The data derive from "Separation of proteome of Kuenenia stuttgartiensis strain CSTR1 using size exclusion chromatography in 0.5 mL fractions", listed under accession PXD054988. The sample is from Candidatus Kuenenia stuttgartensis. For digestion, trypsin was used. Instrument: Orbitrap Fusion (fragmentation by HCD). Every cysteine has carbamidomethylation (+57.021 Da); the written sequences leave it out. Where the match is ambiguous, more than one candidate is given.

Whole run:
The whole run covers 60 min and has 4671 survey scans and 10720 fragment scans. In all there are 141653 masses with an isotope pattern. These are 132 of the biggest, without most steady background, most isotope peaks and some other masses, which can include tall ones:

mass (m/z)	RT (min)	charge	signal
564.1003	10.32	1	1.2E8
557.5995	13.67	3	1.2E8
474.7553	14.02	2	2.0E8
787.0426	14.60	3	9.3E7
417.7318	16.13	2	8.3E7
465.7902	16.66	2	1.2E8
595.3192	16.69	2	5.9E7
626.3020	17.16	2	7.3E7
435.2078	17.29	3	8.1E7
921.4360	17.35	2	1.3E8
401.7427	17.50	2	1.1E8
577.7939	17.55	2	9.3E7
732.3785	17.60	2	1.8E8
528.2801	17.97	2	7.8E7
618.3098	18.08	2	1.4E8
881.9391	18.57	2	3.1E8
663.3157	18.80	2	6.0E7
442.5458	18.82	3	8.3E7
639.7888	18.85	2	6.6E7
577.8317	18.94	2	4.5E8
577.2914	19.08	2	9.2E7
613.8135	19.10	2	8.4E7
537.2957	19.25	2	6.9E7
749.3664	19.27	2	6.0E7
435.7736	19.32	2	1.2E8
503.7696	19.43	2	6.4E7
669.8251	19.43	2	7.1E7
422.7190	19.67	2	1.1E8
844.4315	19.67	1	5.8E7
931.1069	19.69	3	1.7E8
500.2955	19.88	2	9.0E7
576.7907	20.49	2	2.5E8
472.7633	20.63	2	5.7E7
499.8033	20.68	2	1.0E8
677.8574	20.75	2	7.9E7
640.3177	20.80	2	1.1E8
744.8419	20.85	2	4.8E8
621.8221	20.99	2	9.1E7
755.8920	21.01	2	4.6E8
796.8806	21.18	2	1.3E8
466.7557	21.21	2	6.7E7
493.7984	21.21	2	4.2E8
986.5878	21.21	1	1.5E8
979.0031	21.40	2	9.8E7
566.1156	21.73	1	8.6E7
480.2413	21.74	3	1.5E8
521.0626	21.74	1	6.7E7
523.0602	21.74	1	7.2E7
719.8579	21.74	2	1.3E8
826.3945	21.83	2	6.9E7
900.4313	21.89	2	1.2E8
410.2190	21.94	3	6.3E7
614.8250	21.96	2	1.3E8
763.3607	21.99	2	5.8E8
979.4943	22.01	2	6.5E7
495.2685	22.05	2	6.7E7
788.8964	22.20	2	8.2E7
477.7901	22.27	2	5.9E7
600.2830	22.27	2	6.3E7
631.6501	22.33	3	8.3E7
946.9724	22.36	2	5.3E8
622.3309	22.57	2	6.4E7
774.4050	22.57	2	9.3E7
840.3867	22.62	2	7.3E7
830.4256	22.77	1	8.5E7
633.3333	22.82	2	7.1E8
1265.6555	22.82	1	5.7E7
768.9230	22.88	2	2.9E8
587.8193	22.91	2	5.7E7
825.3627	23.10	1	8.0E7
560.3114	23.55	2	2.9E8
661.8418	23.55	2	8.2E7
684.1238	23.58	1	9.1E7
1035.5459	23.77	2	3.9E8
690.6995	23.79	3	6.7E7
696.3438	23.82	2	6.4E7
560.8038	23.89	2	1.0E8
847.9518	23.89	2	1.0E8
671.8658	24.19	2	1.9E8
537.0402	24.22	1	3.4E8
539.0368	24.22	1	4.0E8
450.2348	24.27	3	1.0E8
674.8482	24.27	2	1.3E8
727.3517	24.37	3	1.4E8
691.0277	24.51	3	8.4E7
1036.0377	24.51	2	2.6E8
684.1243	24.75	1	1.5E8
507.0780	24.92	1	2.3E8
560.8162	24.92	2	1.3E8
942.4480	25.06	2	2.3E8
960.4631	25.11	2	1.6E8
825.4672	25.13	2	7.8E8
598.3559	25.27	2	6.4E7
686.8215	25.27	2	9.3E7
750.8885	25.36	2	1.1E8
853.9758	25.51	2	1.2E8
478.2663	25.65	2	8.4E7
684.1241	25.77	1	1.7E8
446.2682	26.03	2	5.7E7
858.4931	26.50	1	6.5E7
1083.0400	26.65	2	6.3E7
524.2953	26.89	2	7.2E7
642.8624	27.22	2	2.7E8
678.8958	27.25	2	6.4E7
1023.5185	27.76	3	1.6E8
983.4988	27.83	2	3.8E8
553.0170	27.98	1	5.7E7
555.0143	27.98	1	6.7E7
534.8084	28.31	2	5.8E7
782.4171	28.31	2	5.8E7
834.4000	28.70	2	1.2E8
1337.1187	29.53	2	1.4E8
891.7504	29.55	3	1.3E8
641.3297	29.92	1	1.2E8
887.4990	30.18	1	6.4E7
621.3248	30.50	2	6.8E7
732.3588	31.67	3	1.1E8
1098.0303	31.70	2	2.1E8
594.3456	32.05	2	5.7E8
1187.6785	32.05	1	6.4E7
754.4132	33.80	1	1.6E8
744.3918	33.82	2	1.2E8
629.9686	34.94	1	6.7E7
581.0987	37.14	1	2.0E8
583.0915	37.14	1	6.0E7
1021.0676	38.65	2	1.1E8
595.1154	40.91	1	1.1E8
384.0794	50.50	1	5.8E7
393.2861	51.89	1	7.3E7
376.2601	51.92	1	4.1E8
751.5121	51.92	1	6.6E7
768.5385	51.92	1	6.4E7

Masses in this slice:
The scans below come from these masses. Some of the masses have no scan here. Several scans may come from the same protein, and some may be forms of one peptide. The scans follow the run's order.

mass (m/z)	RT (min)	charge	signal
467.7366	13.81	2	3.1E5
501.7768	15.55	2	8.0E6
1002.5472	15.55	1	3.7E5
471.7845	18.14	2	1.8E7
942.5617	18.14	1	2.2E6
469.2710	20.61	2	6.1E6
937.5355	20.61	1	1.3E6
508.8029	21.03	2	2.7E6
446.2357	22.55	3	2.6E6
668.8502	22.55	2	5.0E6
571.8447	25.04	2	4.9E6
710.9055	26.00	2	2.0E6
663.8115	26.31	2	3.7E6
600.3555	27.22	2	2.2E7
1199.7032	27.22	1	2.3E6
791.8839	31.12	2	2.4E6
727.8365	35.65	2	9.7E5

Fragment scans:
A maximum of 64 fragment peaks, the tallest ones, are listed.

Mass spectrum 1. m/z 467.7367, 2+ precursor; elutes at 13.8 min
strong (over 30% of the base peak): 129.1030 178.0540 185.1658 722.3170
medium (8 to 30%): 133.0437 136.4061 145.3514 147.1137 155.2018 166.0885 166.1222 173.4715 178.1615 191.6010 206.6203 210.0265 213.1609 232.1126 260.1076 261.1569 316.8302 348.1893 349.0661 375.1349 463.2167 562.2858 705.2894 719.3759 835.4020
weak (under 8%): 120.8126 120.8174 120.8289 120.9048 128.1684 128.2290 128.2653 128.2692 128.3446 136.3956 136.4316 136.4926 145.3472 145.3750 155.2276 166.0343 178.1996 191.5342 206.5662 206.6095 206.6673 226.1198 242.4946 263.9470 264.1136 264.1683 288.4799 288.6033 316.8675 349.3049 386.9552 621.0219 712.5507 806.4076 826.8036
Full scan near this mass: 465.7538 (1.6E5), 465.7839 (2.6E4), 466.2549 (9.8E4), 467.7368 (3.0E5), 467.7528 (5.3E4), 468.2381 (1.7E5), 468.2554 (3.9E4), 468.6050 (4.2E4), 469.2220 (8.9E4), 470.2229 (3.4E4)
Assignments: [(129.1030, "y1-18"), (133.0437, "imm C(cam)"), (147.1137, "y1"), (185.1658, "a2"), (213.1609, "b2"), (232.1126, "y4^2+"), (260.1076, "int(CV)"), (261.1569, "y2"), (348.1893, "y3"), (375.1349, "int(CVD)"), (463.2167, "y4"), (562.2858, "y5"), (705.2894, "y6-17"), (722.3170, "y6"), (835.4020, "y7")]
Top candidate: VICVDSNK [high]

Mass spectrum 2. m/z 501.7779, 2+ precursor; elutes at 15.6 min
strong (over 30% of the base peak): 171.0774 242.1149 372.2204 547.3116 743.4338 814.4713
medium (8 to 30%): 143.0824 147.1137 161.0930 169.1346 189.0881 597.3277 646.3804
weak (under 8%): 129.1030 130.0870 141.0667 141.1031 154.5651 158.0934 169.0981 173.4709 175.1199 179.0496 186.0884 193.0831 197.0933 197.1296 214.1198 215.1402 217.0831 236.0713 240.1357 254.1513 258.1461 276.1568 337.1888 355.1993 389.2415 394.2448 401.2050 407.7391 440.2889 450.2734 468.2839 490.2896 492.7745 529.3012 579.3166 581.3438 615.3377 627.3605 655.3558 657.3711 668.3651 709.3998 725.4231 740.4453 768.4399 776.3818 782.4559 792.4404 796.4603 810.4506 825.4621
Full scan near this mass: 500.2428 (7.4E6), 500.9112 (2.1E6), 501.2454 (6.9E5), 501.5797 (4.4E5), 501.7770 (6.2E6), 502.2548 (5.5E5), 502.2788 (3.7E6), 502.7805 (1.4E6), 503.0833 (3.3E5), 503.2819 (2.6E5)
Assignments: [(129.1030, "y1-18"), (130.0870, "y1-17"), (141.1031, "int(AP-28)"), (147.1137, "y1"), (161.0930, "a2"), (169.0981, "int(AP)"), (169.1346, "int(PV-28)"), (171.0774, "b2-18"), (189.0881, "b2"), (197.1296, "int(PV)"), (215.1402, "int(TL)"), (242.1149, "b3-18"), (254.1513, "int(PVG)"), (258.1461, "y2-18"), (276.1568, "y2"), (355.1993, "int(PVGT)"), (372.2204, "y7^2+"), (389.2415, "y3"), (401.2050, "int(GTLE)"), (407.7391, "y8^2+"), (468.2839, "int(PVGTL)"), (490.2896, "y4"), (492.7745, "precursor-18^2+"), (529.3012, "y5-18"), (547.3116, "y5"), (597.3277, "int(PVGTLE)"), (646.3804, "y6"), (725.4231, "y7-18"), (743.4338, "y7"), (796.4603, "y8-18"), (814.4713, "y8")]
Top candidate: STAPVGTLEK [high]

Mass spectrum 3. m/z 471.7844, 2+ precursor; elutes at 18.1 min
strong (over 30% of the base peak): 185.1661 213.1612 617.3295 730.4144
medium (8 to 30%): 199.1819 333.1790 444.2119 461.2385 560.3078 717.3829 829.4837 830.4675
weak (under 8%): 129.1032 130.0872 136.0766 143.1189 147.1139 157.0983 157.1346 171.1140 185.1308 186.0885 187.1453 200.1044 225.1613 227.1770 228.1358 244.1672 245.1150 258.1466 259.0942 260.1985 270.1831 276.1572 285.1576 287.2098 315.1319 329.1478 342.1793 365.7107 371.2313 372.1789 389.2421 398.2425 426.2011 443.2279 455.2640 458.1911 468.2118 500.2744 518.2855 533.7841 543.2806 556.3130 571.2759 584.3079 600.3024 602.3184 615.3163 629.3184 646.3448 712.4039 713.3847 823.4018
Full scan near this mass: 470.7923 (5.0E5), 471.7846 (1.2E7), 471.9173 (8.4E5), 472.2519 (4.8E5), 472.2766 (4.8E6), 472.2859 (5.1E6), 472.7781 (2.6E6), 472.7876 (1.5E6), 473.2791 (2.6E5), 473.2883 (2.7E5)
Assignments: [(129.1032, "y1-18"), (130.0872, "y1-17"), (143.1189, "int(IG-28)"), (147.1139, "y1"), (157.0983, "int(GV)"), (171.1140, "int(IG)"), (185.1661, "a2"), (186.0885, "int(QG)"), (213.1612, "b2"), (228.1358, "int(VQ)"), (258.1466, "y2-18"), (270.1831, "int(VIG)"), (276.1572, "y2"), (285.1576, "int(GVQ)"), (315.1319, "int(QGE)"), (333.1790, "y3"), (342.1793, "int(GVQG)"), (365.7107, "y7^2+"), (398.2425, "int(IGVQ)"), (443.2279, "y4-18"), (444.2119, "y4-17"), (461.2385, "y4"), (543.2806, "y5-17"), (560.3078, "y5"), (600.3024, "y6-17"), (617.3295, "y6"), (712.4039, "y7-18"), (713.3847, "y7-17"), (730.4144, "y7"), (829.4837, "y8")]
Top candidate: IVIGVQGEK [high]

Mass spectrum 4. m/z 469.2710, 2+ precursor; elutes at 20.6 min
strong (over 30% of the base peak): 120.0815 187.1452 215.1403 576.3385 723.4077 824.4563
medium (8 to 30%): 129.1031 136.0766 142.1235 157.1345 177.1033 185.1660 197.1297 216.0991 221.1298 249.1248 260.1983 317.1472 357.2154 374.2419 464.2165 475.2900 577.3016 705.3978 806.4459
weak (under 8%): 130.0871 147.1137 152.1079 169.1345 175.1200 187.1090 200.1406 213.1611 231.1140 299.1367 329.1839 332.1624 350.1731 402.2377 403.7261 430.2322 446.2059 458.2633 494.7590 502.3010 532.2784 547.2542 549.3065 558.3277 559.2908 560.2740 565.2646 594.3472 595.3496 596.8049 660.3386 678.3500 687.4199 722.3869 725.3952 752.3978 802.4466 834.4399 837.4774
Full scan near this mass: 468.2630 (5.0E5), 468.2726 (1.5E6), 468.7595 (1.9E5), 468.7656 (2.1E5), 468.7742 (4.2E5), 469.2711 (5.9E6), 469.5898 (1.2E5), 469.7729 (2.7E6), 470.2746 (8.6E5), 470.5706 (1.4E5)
Assignments: [(120.0815, "imm F"), (129.1031, "y1-18"), (130.0871, "y1-17"), (147.1137, "y1"), (187.1452, "a2"), (197.1297, "b2-18"), (215.1403, "b2"), (216.0991, "int(TN)"), (221.1298, "int(TF-28)"), (231.1140, "int(TF-18)"), (249.1248, "int(TF)"), (260.1983, "y2"), (299.1367, "int(TTN-18)"), (317.1472, "int(TTN)"), (329.1839, "int(TNI)"), (332.1624, "int(TFT-18)"), (350.1731, "int(TFT)"), (357.2154, "y3-17"), (374.2419, "y3"), (403.7261, "y7-18^2+"), (430.2322, "int(TTNI)"), (458.2633, "y4-17"), (464.2165, "int(FTTN)"), (475.2900, "y4"), (558.3277, "y5-18"), (576.3385, "y5"), (660.3386, "b6-18"), (678.3500, "b6"), (705.3978, "y6-18"), (723.4077, "y6"), (806.4459, "y7-18"), (824.4563, "y7")]
Top candidate: ITFTTNIK [high]

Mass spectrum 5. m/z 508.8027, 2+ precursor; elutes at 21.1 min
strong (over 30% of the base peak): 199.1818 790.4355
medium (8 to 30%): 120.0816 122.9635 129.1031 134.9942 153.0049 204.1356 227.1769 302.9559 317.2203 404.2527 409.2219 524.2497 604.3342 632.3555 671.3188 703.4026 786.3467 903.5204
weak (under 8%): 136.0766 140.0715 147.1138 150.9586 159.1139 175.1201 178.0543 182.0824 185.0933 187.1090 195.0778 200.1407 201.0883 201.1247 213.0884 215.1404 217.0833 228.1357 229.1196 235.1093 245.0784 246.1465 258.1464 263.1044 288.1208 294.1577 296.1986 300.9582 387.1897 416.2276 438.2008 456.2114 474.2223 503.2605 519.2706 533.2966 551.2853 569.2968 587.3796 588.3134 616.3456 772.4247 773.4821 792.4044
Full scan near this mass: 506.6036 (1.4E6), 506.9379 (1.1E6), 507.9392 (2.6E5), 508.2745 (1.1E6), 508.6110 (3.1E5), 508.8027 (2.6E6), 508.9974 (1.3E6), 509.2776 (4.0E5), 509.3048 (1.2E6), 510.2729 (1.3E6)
Assignments: [(129.1031, "y1-18"), (147.1138, "y1"), (187.1090, "y2-17"), (199.1818, "a2"), (201.0883, "int(AE)"), (201.1247, "int(IS)"), (204.1356, "y2"), (217.0833, "int(ES)"), (227.1769, "b2"), (258.1464, "y5-18^2+"), (288.1208, "int(AES)"), (294.1577, "y6-17^2+"), (296.1986, "b3-18"), (317.2203, "y3"), (387.1897, "int(SVAE)"), (404.2527, "y4"), (533.2966, "y5"), (604.3342, "y6"), (703.4026, "y7"), (772.4247, "y8-18"), (790.4355, "y8"), (903.5204, "y9")]
Top candidate: IISVAESIGK [high]

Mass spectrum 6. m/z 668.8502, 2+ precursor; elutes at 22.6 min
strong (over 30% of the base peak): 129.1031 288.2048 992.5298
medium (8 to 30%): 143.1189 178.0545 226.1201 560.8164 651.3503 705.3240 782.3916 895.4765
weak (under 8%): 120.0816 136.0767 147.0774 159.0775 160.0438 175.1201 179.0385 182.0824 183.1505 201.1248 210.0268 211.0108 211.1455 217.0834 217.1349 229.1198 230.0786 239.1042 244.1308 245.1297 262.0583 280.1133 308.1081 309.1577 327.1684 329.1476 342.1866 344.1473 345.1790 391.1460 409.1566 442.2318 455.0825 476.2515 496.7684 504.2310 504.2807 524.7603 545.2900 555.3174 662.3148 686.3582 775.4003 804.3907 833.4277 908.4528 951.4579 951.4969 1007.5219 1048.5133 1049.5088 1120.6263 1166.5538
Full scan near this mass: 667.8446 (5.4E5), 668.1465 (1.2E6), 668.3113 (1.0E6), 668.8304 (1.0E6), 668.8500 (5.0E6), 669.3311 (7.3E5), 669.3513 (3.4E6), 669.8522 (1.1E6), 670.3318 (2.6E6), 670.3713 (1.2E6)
Assignments: [(120.0816, "imm F"), (175.1201, "y1"), (183.1505, "int(PI-28)"), (201.1248, "int(DI-28)"), (211.1455, "int(PI)"), (217.0834, "b2"), (229.1198, "int(DI)"), (244.1308, "int(DK)"), (288.2048, "y2"), (327.1684, "b3-18"), (342.1866, "int(PIM)"), (345.1790, "b3"), (442.2318, "b4"), (496.7684, "y8^2+"), (504.2807, "y4"), (555.3174, "b5"), (560.8164, "y9^2+"), (651.3503, "y5"), (686.3582, "b6"), (782.3916, "y6"), (833.4277, "b7"), (895.4765, "y7"), (992.5298, "y8"), (1049.5088, "b9"), (1120.6263, "y9")]
Top candidate: TDKPIMFTDIR [high]

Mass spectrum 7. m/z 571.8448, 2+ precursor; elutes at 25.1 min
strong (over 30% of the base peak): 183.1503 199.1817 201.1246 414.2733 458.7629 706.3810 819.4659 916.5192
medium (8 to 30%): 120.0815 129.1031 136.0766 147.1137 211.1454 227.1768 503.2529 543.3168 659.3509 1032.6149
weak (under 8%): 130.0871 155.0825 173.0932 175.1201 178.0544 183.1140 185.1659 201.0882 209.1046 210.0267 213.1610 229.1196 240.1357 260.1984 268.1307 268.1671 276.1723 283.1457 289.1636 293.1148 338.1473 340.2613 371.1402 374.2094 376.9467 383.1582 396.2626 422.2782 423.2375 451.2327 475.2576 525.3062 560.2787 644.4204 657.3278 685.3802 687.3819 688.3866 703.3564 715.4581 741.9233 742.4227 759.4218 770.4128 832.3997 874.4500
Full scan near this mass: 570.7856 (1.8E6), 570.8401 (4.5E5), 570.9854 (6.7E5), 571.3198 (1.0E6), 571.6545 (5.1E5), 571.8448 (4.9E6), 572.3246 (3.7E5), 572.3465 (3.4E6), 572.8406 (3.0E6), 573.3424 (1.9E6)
Assignments: [(129.1031, "y1-18"), (130.0871, "y1-17"), (136.0766, "imm Y"), (147.1137, "y1"), (155.0825, "int(PG)"), (183.1503, "int(IP-28)"), (199.1817, "a2"), (211.1454, "int(IP)"), (227.1768, "b2"), (260.1984, "y2"), (268.1671, "int(PGL)"), (293.1148, "int(YE)"), (374.2094, "int(PIY)"), (396.2626, "y4-18"), (414.2733, "y4"), (458.7629, "y8^2+"), (503.2529, "int(PIYE)"), (525.3062, "y5-18"), (543.3168, "y5"), (657.3278, "int(PIYEPG)"), (706.3810, "y6"), (819.4659, "y7"), (916.5192, "y8")]
Top candidate: IIPIYEPGLK [high]

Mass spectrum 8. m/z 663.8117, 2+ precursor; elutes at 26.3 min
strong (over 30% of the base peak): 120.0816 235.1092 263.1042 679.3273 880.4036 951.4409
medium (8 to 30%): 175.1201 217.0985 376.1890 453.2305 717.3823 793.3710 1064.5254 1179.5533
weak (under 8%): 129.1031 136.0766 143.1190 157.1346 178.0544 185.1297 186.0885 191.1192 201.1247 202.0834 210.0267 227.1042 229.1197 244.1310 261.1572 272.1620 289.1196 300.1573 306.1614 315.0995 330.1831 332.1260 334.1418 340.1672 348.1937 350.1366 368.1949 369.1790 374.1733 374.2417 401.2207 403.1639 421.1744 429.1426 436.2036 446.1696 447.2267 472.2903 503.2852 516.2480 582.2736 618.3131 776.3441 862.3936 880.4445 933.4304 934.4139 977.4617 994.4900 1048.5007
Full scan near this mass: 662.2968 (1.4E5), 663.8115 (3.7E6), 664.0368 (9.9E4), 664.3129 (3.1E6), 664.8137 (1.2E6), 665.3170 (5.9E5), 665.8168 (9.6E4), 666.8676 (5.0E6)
Assignments: [(120.0816, "imm F"), (157.1346, "int(LA-28)"), (175.1201, "y1"), (185.1297, "int(LA)"), (201.1247, "int(DL-28)"), (202.0834, "int(SN)"), (227.1042, "int(PE)"), (229.1197, "int(DL)"), (235.1092, "a2"), (263.1042, "b2"), (272.1620, "int(LAS)"), (300.1573, "int(DLA)"), (306.1614, "y2"), (340.1672, "y5^2+"), (348.1937, "a3"), (374.1733, "int(PEF)"), (376.1890, "b3"), (436.2036, "y3-17"), (447.2267, "b4"), (453.2305, "y3"), (516.2480, "b5-18"), (582.2736, "y4"), (679.3273, "y5"), (776.3441, "y6-17"), (793.3710, "y6"), (862.3936, "y7-18"), (880.4036, "y7"), (933.4304, "y8-18"), (934.4139, "y8-17"), (951.4409, "y8"), (1064.5254, "y9"), (1179.5533, "y10")]
Top candidate: FDLASNPEFMR [high]

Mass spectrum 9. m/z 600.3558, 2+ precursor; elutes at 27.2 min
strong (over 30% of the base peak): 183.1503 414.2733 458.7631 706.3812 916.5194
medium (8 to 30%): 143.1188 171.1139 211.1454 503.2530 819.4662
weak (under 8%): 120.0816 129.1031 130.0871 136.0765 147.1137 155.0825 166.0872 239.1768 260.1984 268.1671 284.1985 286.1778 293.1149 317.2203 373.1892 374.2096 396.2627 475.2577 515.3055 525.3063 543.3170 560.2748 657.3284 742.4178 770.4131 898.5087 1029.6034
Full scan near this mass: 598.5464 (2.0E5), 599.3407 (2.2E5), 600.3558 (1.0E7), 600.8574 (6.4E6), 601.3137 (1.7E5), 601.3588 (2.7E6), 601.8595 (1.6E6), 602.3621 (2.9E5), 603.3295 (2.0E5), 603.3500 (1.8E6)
Relative to scan 7, the neutral mass is about 57.02 Da heavier. Recurring here: scan 7's y1, y2, y4, y5, y6, y7, y8 and y8^2+. Shifted by that mass: scan 7's b2 to 284.1985 (b3 here).
Assignments: [(129.1031, "y1-18"), (130.0871, "y1-17"), (136.0765, "imm Y"), (143.1188, "a2"), (147.1137, "y1"), (155.0825, "int(PG)"), (171.1139, "b2"), (183.1503, "int(IP-28)"), (211.1454, "int(IP)"), (260.1984, "y2"), (268.1671, "int(PGL)"), (284.1985, "b3"), (293.1149, "int(YE)"), (317.2203, "y3"), (374.2096, "int(PIY)"), (396.2627, "y4-18"), (414.2733, "y4"), (458.7631, "y8^2+"), (503.2530, "int(PIYE)"), (515.3055, "y9^2+"), (525.3063, "y5-18"), (543.3170, "y5"), (657.3284, "int(PIYEPG)"), (706.3812, "y6"), (819.4662, "y7"), (898.5087, "y8-18"), (916.5194, "y8"), (1029.6034, "y9")]
Top candidate: GIIPIYEPGLK [high]

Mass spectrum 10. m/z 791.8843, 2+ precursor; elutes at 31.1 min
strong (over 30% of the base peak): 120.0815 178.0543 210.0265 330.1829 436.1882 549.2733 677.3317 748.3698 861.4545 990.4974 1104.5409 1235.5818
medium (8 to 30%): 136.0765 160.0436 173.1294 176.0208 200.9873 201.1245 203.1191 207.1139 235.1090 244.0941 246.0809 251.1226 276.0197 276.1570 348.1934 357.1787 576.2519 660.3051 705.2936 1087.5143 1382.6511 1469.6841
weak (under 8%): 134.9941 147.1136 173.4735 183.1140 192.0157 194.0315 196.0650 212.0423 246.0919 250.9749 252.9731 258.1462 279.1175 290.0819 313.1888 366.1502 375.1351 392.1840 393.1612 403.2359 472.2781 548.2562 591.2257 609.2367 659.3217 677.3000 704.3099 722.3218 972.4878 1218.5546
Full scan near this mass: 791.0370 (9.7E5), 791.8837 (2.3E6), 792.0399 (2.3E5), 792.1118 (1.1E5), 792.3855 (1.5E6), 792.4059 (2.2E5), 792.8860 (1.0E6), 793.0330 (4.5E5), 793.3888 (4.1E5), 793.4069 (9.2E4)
Assignments: [(120.0815, "imm F"), (147.1136, "y1"), (173.1294, "a2"), (183.1140, "b2-18"), (201.1245, "b2"), (207.1139, "int(SF-28)"), (235.1090, "int(SF)"), (244.0941, "int(NE)"), (246.0919, "int(MN)"), (251.1226, "int(FM-28)"), (258.1462, "y2-18"), (276.1570, "y2"), (279.1175, "int(FM)"), (290.0819, "int(CE)"), (313.1888, "int(LAQ)"), (330.1829, "b3-18"), (348.1934, "b3"), (357.1787, "int(NEL)"), (366.1502, "int(SFM)"), (375.1351, "int(MNE)"), (393.1612, "int(FMN)"), (436.1882, "y3"), (549.2733, "y4"), (576.2519, "b5-17"), (659.3217, "y5-18"), (660.3051, "y5-17"), (677.3317, "y5"), (704.3099, "b6-18"), (705.2936, "b6-17"), (722.3218, "b6"), (748.3698, "y6"), (861.4545, "y7"), (972.4878, "y8-18"), (990.4974, "y8"), (1087.5143, "y9-17"), (1104.5409, "y9"), (1218.5546, "y10-17"), (1235.5818, "y10"), (1382.6511, "y11"), (1469.6841, "y12")]
Top candidate: ISFMNELAQLCEK [high]

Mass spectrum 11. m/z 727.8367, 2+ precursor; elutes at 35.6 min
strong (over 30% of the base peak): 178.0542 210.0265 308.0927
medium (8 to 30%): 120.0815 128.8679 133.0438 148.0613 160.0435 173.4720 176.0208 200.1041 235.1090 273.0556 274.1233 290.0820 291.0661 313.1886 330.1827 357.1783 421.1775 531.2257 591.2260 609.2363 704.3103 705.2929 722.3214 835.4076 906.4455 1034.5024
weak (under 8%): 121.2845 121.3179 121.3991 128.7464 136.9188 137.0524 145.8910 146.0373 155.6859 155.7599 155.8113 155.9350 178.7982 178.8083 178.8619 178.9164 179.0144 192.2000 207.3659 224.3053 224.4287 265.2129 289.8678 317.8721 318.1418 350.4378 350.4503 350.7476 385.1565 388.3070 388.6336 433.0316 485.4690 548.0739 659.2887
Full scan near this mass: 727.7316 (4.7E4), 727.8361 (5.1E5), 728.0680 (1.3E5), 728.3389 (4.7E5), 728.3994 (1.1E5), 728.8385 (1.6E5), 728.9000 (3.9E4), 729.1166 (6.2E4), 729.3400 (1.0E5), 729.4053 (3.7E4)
Compared with scan 10, the neutral mass is about 128.10 Da lighter. The peaks in common include that scan's b6. Shifted by that mass: scan 10's y2 to 148.0613 (y1 here), y3 to 308.0927 (y2 here), y4 to 421.1775 (y3 here).
Assignments: [(120.0815, "imm F"), (133.0438, "imm C(cam)"), (148.0613, "y1"), (290.0820, "y2-18"), (308.0927, "y2"), (313.1886, "int(LAQ)"), (330.1827, "b3-18"), (357.1783, "int(NEL)"), (421.1775, "y3"), (531.2257, "y4-18"), (704.3103, "b6-18"), (705.2929, "b6-17"), (722.3214, "b6"), (835.4076, "b7"), (906.4455, "b8"), (1034.5024, "b9")]
Top candidate: ISFMNELAQLCE [high]

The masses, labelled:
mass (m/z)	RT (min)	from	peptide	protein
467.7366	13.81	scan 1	VICVDSNK	tuaD
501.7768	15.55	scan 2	STAPVGTLEK	tuaD
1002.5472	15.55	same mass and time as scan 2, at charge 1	STAPVGTLEK	tuaD
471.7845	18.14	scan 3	IVIGVQGEK	tuaD
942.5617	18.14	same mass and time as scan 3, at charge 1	IVIGVQGEK	tuaD
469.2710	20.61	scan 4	ITFTTNIK	tuaD
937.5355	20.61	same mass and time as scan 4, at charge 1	ITFTTNIK	tuaD
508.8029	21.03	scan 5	IISVAESIGK	tuaD
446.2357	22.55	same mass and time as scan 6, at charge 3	TDKPIMFTDIR	tuaD
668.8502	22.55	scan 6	TDKPIMFTDIR	tuaD
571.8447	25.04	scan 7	IIPIYEPGLK	tuaD
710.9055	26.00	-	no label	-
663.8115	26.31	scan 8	FDLASNPEFMR	tuaD
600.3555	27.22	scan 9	GIIPIYEPGLK	tuaD
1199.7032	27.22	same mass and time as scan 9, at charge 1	GIIPIYEPGLK	tuaD
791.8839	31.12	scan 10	ISFMNELAQLCEK	tuaD
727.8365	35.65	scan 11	ISFMNELAQLCE	tuaD

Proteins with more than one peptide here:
- Scans 1, 2, 3, 4, 5, 6, 7, 8, 9, 10 and 11: 11 peptides of UDP-glucose 6-dehydrogenase (tuaD, Q1Q302, Kuenenia stuttgartiensis). These scans cover residues 26-33, 42-52, 64-71, 99-108, 120-129, 144-154, 168-176, 191-201 and 218-230 of its 432 residues.